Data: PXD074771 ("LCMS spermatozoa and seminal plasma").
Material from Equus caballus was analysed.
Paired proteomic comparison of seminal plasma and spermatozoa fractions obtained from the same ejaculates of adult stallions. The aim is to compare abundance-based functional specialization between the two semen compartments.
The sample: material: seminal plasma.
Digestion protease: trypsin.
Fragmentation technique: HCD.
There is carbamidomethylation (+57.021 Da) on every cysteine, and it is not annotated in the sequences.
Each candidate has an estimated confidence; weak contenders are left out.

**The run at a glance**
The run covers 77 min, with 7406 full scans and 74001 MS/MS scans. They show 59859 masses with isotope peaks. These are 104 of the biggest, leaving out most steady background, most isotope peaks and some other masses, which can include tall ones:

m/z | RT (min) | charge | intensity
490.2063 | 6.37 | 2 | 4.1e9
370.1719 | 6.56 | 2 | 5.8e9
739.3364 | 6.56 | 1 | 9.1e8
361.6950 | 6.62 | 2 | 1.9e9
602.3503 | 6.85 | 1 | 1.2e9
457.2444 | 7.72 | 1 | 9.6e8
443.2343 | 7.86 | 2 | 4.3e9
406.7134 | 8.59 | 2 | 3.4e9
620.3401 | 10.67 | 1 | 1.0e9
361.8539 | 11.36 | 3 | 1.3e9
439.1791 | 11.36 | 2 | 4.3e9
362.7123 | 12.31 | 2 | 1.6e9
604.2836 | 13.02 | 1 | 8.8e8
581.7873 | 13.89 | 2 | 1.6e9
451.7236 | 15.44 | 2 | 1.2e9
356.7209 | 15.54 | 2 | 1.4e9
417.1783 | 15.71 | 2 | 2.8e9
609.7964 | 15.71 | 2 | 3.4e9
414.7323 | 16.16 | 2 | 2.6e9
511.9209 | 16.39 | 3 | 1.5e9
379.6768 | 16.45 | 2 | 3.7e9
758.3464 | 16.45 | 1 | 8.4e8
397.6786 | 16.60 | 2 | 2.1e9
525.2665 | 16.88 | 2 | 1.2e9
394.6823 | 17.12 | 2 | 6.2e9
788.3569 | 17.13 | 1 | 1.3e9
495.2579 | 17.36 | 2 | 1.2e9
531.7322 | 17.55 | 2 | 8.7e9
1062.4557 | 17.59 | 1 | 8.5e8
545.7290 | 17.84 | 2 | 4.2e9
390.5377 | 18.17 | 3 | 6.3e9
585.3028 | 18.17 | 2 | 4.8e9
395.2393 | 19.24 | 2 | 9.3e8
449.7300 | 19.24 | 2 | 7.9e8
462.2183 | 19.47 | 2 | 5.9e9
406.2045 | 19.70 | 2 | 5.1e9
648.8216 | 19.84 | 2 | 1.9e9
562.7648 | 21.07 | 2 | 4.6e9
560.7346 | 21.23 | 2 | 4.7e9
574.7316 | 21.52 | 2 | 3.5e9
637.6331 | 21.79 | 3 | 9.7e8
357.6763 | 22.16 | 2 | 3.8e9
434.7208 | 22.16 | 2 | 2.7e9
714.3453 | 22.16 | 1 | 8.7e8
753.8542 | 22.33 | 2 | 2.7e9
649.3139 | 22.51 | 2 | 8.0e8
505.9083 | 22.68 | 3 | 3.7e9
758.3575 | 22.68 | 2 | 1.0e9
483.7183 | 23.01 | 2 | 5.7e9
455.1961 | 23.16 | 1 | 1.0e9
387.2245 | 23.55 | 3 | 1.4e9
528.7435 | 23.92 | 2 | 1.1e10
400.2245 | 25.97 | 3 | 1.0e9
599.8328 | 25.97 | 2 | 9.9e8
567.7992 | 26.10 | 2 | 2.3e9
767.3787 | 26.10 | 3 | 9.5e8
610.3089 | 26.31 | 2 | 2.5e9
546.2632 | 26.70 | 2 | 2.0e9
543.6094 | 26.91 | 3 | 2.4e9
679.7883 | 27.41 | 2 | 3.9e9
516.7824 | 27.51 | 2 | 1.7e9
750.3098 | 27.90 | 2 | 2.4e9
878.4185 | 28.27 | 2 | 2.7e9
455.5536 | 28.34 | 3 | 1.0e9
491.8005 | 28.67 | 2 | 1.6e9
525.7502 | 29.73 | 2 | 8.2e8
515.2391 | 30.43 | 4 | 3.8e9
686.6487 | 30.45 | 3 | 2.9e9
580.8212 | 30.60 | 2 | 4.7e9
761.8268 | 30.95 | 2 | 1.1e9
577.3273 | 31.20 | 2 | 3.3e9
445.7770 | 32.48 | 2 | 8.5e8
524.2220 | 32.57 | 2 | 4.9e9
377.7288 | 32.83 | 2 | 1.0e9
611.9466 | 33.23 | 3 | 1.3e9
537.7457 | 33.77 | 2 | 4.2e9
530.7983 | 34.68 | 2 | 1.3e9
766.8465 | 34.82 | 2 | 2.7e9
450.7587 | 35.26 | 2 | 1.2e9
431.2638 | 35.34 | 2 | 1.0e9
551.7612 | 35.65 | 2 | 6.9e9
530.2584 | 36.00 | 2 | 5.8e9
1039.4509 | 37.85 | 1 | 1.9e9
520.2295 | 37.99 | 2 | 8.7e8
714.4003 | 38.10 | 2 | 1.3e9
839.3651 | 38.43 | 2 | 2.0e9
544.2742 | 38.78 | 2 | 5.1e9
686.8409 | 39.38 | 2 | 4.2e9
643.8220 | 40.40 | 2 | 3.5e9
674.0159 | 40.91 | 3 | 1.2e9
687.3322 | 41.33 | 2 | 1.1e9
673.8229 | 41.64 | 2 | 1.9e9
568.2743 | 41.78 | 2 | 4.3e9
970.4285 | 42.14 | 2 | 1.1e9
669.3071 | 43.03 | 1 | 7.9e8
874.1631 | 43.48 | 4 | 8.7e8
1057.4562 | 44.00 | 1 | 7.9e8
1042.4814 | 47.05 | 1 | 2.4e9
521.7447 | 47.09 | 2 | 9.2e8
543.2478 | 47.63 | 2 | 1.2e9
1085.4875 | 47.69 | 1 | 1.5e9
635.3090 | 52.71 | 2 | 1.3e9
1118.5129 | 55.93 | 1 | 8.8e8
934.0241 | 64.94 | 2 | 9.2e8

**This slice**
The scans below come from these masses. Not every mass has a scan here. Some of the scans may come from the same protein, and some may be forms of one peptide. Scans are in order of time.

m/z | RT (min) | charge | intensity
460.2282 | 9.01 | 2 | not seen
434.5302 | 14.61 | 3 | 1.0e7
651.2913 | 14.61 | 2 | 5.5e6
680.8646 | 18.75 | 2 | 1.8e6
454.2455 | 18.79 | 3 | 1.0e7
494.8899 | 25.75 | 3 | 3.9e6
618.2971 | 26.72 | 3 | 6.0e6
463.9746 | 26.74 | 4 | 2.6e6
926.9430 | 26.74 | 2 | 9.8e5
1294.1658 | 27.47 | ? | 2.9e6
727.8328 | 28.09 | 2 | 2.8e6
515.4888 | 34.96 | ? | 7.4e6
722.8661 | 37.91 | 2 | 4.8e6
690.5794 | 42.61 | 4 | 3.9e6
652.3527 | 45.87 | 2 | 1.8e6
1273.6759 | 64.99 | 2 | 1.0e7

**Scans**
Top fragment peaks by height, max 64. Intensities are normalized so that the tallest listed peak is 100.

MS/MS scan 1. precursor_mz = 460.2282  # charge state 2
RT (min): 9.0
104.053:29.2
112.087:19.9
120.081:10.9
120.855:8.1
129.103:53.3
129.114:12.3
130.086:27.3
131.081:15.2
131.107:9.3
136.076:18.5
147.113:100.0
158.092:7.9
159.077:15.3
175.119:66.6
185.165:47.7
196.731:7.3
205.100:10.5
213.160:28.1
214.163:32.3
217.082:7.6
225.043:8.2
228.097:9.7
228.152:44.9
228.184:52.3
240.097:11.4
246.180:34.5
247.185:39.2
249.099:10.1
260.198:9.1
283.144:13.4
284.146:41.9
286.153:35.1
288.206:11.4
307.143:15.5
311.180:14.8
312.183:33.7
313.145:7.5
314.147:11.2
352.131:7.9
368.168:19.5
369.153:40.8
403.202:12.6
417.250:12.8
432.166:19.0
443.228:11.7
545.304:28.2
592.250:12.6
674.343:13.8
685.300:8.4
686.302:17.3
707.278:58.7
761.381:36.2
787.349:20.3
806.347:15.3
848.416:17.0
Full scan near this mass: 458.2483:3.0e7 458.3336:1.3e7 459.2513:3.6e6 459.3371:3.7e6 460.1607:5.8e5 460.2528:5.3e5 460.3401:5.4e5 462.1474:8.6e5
First choice: ASSEQELR
Match confidence: near certain
Ions assigned: imm. R-NH3 = 112.087, imm. R = 129.114, a2 = 131.081, y1-NH3 = 158.092, b2 = 159.077, y1 = 175.119, b3-H2O = 228.097, y2 = 288.206, y3 = 417.250, y4 = 545.304, y5 = 674.343, y6 = 761.381, y7 = 848.416

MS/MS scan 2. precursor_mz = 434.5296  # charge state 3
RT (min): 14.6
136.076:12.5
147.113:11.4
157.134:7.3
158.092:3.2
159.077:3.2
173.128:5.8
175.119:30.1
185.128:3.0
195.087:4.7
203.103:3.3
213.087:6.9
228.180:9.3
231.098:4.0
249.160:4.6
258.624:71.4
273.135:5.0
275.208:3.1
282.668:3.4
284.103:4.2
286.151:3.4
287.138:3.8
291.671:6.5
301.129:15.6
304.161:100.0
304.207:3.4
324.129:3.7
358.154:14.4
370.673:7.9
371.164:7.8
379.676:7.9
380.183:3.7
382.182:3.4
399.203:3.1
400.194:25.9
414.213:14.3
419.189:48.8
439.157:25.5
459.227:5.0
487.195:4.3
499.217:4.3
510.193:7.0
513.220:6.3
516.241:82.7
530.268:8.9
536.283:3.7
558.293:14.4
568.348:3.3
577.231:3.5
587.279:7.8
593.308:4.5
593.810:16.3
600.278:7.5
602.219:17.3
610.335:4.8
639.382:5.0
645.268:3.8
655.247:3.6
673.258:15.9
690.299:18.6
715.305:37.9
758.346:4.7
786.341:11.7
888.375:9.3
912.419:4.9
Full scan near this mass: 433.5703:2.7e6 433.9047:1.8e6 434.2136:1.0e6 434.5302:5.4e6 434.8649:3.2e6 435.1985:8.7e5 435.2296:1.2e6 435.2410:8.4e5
First choice: IYHGEDAPDER
Match confidence: near certain
Ions assigned: imm. Y = 136.076, y1-NH3 = 158.092, y1 = 175.119, int. HG = 195.087, int. PD = 213.087, a2 = 249.160, y4++ = 258.624, int. YH-CO = 273.135, y2-H2O = 286.151, y2-NH3 = 287.138, int. YH = 301.129, y2 = 304.161, int. HGE = 324.129, b6++ = 358.154, b3 = 414.213, y3 = 419.189, int. HGED = 439.157, int. YHGE = 487.195, y4-NH3 = 499.217, y9++ = 513.220, y4 = 516.241, y5 = 587.279, b5 = 600.278, b6 = 715.305, a7 = 758.346, b7 = 786.341, y8 = 888.375

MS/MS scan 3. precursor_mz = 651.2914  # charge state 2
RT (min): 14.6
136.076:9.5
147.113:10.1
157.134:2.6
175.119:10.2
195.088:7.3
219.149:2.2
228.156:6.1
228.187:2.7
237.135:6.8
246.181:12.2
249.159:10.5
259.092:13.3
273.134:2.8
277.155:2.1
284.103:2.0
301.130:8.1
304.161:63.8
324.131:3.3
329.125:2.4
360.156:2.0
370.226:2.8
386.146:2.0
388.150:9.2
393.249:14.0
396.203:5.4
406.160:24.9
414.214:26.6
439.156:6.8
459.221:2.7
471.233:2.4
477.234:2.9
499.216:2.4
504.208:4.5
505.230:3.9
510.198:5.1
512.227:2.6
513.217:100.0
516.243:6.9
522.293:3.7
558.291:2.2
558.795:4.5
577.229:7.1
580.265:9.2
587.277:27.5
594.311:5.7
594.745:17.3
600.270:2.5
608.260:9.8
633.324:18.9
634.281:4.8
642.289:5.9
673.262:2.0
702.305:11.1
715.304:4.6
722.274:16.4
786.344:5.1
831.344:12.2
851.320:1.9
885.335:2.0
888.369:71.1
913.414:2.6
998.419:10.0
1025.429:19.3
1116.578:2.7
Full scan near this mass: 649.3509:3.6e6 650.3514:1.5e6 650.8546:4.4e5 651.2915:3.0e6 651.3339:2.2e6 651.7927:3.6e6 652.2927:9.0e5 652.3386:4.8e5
The same neutral mass as scan 2, at another charge and at about the same time. The peaks in common include scan 2's b6, b7, y1, y2, y4, y5, y8 and y9++.
First choice: IYHGEDAPDER
Match confidence: near certain
Ions assigned: imm. Y = 136.076, y1 = 175.119, int. HG = 195.088, a2 = 249.159, int. YH-CO = 273.134, b2 = 277.155, int. YH = 301.130, y2 = 304.161, int. HGE = 324.131, b3-H2O = 396.203, b3 = 414.214, int. HGED = 439.156, b4 = 471.233, y4-NH3 = 499.216, y9-H2O++ = 504.208, y9++ = 513.217, y4 = 516.243, y5 = 587.277, y10++ = 594.745, p-H2O++ = 642.289, y6 = 702.305, b6 = 715.304, b7 = 786.344, y7 = 831.344, y8 = 888.369, b9 = 998.419, y9 = 1025.429

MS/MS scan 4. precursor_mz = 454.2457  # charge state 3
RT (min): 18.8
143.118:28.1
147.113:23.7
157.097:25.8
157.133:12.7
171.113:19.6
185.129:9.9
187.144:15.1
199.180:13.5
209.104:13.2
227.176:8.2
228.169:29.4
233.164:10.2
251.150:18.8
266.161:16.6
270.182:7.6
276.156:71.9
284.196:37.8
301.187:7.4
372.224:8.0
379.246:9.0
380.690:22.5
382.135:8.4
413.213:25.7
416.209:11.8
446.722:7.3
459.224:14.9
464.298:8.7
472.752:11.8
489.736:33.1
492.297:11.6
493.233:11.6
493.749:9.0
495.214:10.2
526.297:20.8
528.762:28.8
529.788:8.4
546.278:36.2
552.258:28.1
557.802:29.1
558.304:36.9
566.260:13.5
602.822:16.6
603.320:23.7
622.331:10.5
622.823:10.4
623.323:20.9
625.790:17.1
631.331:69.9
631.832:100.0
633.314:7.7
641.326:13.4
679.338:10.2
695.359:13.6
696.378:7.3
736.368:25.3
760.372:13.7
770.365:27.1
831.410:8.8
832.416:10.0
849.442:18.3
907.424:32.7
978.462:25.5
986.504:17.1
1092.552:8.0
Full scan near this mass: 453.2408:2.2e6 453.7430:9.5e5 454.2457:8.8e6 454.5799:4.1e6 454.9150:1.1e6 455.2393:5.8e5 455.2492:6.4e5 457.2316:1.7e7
First choice: VGLLAHEDIHKE
Match confidence: near certain
Ions assigned: b2 = 157.097, b3 = 270.182, y2 = 276.156, int. GLL = 284.196, int. IHK = 379.246, int. HED = 382.135, y3 = 413.213, y8++ = 489.736, y4 = 526.297, y9++ = 546.278, y10++ = 602.822, y10++ isotope = 603.320, y11-H2O++ = 622.331, y11-NH3++ = 622.823, y5-H2O = 623.323, y11++ = 631.331, y11++ isotope = 631.832, y5 = 641.326, y6 = 770.365, y7 = 907.424, y8 = 978.462

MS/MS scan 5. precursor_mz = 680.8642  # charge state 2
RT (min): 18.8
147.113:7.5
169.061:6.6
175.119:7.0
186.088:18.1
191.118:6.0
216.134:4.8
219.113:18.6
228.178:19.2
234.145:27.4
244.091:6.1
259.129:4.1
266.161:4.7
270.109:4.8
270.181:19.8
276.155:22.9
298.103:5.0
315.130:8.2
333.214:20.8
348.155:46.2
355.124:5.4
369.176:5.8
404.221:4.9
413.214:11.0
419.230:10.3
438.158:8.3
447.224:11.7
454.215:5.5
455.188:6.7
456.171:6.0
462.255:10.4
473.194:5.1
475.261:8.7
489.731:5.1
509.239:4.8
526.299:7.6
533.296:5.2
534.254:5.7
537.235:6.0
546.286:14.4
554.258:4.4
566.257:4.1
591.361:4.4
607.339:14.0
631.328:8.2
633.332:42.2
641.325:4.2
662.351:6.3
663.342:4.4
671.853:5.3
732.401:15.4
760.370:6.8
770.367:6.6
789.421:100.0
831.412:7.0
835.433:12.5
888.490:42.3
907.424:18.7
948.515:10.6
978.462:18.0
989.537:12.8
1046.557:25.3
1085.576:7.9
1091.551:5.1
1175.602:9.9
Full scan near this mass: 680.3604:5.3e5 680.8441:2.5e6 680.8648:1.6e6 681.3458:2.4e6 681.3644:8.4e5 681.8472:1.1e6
The same neutral mass as scan 4, at another charge and at about the same time. Shared peaks include scan 4's y3, y4, y5, y6, y7, y8, y8++ and y11++.
First choice: VGLLAHEDIHKE
Match confidence: near certain
Ions assigned: y2-NH3 = 259.129, b3 = 270.181, y2 = 276.155, y3 = 413.214, y7++ = 454.215, y8++ = 489.731, y4 = 526.299, b6 = 591.361, b11++ = 607.339, y11++ = 631.328, y5 = 641.325, p-H2O++ = 671.853, y6 = 770.367, b8 = 835.433, y7 = 907.424, b9 = 948.515, y8 = 978.462, b10 = 1085.576, y9 = 1091.551
Looks chimeric with: ANEGTVGVSAATQR (2+, m/z 680.84): y1 = 175.119, b2 = 186.088, b3 = 315.130, y4 = 475.261, y6 = 633.332, y7 = 732.401, y8 = 789.421, y9 = 888.490, y10 = 989.537, y11 = 1046.557, y12 = 1175.602

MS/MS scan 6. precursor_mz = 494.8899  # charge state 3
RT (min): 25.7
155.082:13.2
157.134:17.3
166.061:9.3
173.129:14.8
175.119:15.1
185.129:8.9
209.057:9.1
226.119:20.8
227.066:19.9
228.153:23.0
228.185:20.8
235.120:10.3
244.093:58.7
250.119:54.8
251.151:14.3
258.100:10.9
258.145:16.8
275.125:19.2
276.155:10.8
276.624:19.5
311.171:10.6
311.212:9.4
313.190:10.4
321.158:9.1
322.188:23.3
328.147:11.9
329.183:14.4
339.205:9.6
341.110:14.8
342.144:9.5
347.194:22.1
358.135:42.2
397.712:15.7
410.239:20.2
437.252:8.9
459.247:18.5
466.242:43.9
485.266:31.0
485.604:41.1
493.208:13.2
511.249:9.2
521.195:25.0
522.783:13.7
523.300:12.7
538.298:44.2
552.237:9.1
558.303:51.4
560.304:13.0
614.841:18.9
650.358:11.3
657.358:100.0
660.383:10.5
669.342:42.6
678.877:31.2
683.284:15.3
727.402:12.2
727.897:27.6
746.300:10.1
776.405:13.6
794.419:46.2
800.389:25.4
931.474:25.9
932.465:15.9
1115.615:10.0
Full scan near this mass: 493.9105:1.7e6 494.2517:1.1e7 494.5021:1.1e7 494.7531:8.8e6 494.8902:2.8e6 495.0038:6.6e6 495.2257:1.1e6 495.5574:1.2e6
First choice: PTEHSMMMTVYR
Match confidence: near certain
Ions assigned: y1 = 175.119, b5++ = 276.624, y2-NH3 = 321.158, b3 = 328.147, b6++ = 342.144, y3 = 437.252, y4 = 538.298, b5 = 552.237, y5 = 669.342, b6 = 683.284, y6 = 800.389

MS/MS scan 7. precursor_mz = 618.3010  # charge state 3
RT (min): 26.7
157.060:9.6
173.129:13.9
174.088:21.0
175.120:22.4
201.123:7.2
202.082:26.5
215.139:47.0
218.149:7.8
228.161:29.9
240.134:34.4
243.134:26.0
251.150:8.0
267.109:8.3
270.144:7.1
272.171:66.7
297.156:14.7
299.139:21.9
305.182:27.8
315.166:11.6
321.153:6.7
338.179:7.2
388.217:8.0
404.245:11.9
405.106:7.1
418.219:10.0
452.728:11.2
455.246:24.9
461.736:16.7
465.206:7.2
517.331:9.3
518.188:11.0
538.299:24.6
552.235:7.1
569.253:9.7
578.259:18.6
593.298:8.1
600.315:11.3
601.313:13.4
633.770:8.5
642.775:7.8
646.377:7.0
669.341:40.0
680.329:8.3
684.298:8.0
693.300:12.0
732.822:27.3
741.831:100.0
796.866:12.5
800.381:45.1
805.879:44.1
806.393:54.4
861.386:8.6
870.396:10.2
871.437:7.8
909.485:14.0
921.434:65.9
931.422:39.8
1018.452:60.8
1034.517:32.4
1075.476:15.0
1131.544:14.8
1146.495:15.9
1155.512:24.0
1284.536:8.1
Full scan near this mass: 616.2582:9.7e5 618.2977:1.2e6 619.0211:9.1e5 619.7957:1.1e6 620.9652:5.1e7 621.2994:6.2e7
Against scan 6, this peptide measures about 370.23 Da heavier. The peaks in common include that scan's y1, y4, y5 and y6. Shifted by that mass, divided by the ion's charge: that scan's b5++ to 461.736 (b8++ here).
First choice: LEKPTEHSMMMTVYR
Match confidence: very likely
Ions assigned: int. TV-CO = 173.129, y1 = 175.120, int. TV = 201.123, a2 = 215.139, b2 = 243.134, int. EH = 267.109, y2-NH3 = 321.153, y2 = 338.179, b7++ = 418.219, b8-H2O++ = 452.728, b8++ = 461.736, int. PTEH = 465.206, y4 = 538.299, y9-H2O++ = 569.253, y9++ = 578.259, y10-H2O++ = 633.770, y10++ = 642.775, y5 = 669.341, y11-H2O++ = 684.298, y11++ = 693.300, y12-H2O++ = 732.822, y12++ = 741.831, y13-H2O++ = 796.866, y6 = 800.381, y13++ = 805.879, y14-H2O++ = 861.386, y14++ = 870.396, y7 = 931.422, y8 = 1018.452, y9 = 1155.512

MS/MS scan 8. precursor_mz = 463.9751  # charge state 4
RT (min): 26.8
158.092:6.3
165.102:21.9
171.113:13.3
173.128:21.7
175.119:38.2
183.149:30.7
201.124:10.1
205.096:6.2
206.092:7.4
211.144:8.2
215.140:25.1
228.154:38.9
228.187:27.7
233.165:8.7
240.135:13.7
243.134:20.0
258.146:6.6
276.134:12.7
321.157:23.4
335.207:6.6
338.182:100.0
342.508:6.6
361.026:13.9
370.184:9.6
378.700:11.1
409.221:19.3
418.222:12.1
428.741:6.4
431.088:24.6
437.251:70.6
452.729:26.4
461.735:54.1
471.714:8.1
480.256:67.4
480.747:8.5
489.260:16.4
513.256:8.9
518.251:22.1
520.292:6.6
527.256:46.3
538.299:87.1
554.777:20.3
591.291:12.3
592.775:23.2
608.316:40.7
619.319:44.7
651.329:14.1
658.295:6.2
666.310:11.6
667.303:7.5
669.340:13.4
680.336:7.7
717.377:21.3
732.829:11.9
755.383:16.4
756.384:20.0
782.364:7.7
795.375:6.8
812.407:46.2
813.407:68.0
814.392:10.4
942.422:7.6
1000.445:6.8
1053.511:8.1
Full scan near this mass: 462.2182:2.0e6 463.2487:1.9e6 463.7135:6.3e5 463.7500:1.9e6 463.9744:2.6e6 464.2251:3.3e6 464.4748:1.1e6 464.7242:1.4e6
The same neutral mass as scan 7, in a different charge state and at about the same time. Shared peaks include that scan's b2, b7++, b8++, y1, y2, y4 and y5.
First choice: LEKPTEHSMMMTVYR
Match confidence: near certain
Ions assigned: y1-NH3 = 158.092, int. TV-CO = 173.128, y1 = 175.119, int. TV = 201.124, a2 = 215.140, int. EK-H2O = 240.135, b2 = 243.134, int. EK = 258.146, y2-NH3 = 321.157, y2 = 338.182, b7++ = 418.222, y3 = 437.251, b8-H2O++ = 452.729, b8++ = 461.735, b9-H2O++ = 518.251, y4-H2O = 520.292, b9++ = 527.256, y4 = 538.299, b10++ = 592.775, y5-H2O = 651.329, b11++ = 658.295, y5 = 669.340, y12-H2O++ = 732.829, y6-H2O = 782.364, y8-H2O = 1000.445, b9 = 1053.511
Looks chimeric with: LGFQAAYR (2+, m/z 463.25): b2 = 171.113, y3 = 409.221, y4 = 480.256, y5 = 608.316, y6 = 755.383, y7 = 812.407

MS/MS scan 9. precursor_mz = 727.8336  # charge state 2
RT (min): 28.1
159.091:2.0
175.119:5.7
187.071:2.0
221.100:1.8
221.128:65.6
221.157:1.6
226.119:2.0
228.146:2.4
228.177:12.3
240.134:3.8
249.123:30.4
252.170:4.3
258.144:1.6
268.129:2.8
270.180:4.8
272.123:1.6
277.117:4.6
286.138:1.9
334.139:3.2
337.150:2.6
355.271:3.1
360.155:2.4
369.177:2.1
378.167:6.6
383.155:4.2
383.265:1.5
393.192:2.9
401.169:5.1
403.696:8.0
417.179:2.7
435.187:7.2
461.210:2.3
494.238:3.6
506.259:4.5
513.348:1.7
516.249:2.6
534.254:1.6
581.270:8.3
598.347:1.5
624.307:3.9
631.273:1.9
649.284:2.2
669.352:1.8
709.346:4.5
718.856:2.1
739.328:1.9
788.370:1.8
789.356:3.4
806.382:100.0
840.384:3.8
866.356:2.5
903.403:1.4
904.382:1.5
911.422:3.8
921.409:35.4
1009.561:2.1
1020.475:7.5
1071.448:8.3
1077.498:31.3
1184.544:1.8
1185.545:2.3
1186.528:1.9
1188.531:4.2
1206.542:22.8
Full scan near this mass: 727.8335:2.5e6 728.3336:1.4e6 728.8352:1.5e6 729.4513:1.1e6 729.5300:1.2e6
First choice: TFEGVDPQSTSMR
Match confidence: near certain
Ions assigned: y1 = 175.119, int. EG = 187.071, a2 = 221.128, int. PQ = 226.119, b2 = 249.123, int. EGV-H2O = 268.129, int. GVD = 272.123, int. FE = 277.117, int. EGV = 286.138, int. FEG = 334.139, b3-H2O = 360.155, int. GVDP = 369.177, b3 = 378.167, y3 = 393.192, int. EGVD = 401.169, y7++ = 403.696, b4-H2O = 417.179, b4 = 435.187, y8++ = 461.210, y4 = 494.238, a5 = 506.259, b5-H2O = 516.249, b5 = 534.254, y5 = 581.270, b6-H2O = 631.273, b6 = 649.284, y7-H2O = 788.370, y7-NH3 = 789.356, y7 = 806.382, y8-H2O = 903.403, y8-NH3 = 904.382, y8 = 921.409, y9 = 1020.475, y10 = 1077.498, y11-H2O = 1188.531, y11 = 1206.542

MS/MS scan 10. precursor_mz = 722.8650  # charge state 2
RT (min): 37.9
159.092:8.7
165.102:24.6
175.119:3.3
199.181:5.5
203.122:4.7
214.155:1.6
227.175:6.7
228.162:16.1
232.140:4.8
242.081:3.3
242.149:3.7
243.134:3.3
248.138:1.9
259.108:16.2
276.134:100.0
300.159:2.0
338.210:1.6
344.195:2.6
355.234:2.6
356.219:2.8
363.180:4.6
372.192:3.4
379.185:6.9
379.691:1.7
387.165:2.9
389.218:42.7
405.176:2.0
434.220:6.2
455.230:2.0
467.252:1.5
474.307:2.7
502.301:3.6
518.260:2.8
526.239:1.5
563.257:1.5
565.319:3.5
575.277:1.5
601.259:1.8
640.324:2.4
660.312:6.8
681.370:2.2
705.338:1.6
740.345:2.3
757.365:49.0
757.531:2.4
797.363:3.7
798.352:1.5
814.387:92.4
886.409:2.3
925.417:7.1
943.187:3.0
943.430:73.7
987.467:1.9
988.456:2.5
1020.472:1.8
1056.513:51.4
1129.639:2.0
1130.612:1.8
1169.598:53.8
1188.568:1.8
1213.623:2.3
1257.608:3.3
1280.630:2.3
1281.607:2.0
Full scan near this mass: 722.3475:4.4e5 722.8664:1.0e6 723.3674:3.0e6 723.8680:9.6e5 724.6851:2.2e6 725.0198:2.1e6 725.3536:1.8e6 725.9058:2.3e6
First choice: FQLLEGPPEAMGR
Match confidence: near certain
Ions assigned: y1 = 175.119, int. LL-CO = 199.181, int. QL-CO = 214.155, int. LL = 227.175, y2 = 232.140, int. QL = 242.149, int. LE = 243.134, a2 = 248.138, b2-NH3 = 259.108, b2 = 276.134, int. QLL = 355.234, int. LLE = 356.219, y3 = 363.180, b3-NH3 = 372.192, y7++ = 379.185, b3 = 389.218, y4 = 434.220, a4 = 474.307, b4 = 502.301, y5 = 563.257, y12-H2O++ = 640.324, y6 = 660.312, y7-NH3 = 740.345, y7 = 757.365, y8-NH3 = 797.363, y8 = 814.387, y9-H2O = 925.417, y9 = 943.430, y10 = 1056.513, y11 = 1169.598, y12-NH3 = 1280.630

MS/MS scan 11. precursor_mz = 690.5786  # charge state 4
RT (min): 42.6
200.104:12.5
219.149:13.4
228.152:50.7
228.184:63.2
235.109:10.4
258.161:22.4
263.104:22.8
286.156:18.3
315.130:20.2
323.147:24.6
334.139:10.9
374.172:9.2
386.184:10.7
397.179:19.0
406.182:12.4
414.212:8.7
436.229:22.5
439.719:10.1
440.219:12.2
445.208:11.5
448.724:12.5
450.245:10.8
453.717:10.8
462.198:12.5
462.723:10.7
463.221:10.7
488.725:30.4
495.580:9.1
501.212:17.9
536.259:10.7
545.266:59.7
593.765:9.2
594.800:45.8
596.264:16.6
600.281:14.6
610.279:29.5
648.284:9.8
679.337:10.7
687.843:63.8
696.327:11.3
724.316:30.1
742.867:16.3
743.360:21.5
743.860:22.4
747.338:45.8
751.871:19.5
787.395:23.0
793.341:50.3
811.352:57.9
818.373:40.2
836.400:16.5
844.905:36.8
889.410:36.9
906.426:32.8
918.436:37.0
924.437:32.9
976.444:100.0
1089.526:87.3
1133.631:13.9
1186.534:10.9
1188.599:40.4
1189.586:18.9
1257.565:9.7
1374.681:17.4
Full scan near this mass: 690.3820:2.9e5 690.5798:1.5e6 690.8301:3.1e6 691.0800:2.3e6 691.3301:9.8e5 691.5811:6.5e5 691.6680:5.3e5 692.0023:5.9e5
First choice: GQHICGASLFDAQWVISAAHCFQR
Match confidence: near certain
Ions assigned: int. AQ = 200.104, int. FD-CO = 235.109, int. FD = 263.104, y2-NH3 = 286.156, int. DAQ = 315.130, b3 = 323.147, int. FDA = 334.139, y5++ = 374.172, int. AQW = 386.184, b8-H2O++ = 397.179, b8++ = 406.182, int. QWV = 414.212, b4 = 436.229, y7++ = 445.208, y3 = 450.245, b9-H2O++ = 453.717, int. FDAQ = 462.198, b9++ = 462.723, int. SLFD = 463.221, y8++ = 488.725, int. DAQW = 501.212, b10++ = 536.259, y9++ = 545.266, b11++ = 593.765, y10++ = 594.800, b5 = 596.264, y4 = 610.279, y17+++ = 679.337, y11++ = 687.843, a7 = 696.327, b7 = 724.316, y12-H2O++ = 742.867, y12-NH3++ = 743.360, y12-NH3++ isotope = 743.860, y5 = 747.338, y12++ = 751.871, y13++ = 787.395, b8-H2O = 793.341, b8 = 811.352, y6 = 818.373, y14-NH3++ = 836.400, y14++ = 844.905, y7 = 889.410, b9-H2O = 906.426, y15++ = 918.436, b9 = 924.437, y8 = 976.444, y9 = 1089.526, b11 = 1186.534, y10 = 1188.599, b12 = 1257.565, y11 = 1374.681

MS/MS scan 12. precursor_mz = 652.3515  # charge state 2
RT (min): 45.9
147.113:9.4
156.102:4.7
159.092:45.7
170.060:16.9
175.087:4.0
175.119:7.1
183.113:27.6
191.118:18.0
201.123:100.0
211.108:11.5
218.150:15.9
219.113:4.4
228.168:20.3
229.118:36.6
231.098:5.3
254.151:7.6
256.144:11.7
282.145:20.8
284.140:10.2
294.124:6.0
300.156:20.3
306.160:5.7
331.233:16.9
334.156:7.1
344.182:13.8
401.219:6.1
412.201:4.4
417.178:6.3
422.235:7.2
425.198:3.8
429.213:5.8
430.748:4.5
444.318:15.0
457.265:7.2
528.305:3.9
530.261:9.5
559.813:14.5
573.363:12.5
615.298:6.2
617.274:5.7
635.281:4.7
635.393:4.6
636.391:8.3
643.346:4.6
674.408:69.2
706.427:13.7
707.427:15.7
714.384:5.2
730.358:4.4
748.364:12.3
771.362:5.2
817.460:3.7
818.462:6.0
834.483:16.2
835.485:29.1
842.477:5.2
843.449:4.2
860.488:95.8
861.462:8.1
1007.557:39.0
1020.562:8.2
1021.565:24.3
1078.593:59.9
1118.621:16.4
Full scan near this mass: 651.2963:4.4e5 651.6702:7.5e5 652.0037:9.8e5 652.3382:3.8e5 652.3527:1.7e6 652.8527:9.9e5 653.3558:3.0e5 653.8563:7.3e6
First choice: WPWQASLLFR
Match confidence: very likely
Ions assigned: imm. W = 159.092, y1 = 175.119, a2 = 256.144, b2 = 284.140, y5 = 635.393, p-H2O++ = 643.346, y6 = 706.427, y7-NH3 = 817.460, y7 = 834.483, y8 = 1020.562

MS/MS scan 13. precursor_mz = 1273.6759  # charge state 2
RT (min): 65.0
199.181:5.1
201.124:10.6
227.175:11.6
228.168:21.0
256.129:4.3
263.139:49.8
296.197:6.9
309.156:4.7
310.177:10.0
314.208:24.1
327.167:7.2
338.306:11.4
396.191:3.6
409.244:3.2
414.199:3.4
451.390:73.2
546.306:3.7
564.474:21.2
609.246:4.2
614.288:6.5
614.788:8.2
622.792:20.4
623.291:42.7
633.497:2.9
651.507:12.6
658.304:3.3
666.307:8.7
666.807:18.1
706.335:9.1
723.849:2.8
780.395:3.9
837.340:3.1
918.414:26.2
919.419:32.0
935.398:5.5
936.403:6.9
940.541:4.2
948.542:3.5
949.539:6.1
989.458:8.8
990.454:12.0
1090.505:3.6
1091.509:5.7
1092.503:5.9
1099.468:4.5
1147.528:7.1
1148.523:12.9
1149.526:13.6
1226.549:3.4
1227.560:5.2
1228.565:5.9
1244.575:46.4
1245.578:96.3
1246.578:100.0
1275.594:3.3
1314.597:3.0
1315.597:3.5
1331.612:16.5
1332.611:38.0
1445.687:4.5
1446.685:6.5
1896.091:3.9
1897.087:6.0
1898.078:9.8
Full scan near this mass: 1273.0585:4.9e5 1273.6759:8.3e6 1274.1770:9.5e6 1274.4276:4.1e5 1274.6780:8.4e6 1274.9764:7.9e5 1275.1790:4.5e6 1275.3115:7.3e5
First choice: no confident match

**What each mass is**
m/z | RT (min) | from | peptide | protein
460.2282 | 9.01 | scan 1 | ASSEQELR | a variant or close relative of SH3GLB1
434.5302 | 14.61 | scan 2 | IYHGEDAPDER | tryptase (F6UD89)
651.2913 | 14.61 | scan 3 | IYHGEDAPDER | tryptase (F6UD89)
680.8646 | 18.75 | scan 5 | VGLLAHEDIHKE | Protein S100-A8 (A0A9L0R7M6)
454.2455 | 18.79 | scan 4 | VGLLAHEDIHKE | Protein S100-A8 (A0A9L0R7M6)
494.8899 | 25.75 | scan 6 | PTEHSMMMTVYR | tryptase (F6UD89)
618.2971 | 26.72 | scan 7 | LEKPTEHSMMMTVYR | tryptase (F6UD89)
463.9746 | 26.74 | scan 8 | LEKPTEHSMMMTVYR | tryptase (F6UD89)
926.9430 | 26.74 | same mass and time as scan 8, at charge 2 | LEKPTEHSMMMTVYR | tryptase (F6UD89)
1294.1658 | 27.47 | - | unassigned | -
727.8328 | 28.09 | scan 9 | TFEGVDPQSTSMR | GDI1
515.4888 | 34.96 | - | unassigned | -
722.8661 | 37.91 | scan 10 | FQLLEGPPEAMGR | GDI1
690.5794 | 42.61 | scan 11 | GQHICGASLFDAQWVISAAHCFQR | tryptase (F6UD89)
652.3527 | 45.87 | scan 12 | WPWQASLLFR | tryptase (F6UD89)
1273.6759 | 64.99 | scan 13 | unassigned | -

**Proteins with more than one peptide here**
- Scans 2, 3, 6, 7, 8, 11 and 12: 5 peptides of tryptase (LOC100067932, F6UD89). These scans cover residues 52-96 and 112-126 of its 345 residues.
- Scans 9 and 10: 2 peptides of Rab GDP dissociation inhibitor (GDI1, A0A3Q2HND7). These scans cover residues 183-195 and 284-296 of its 574 residues.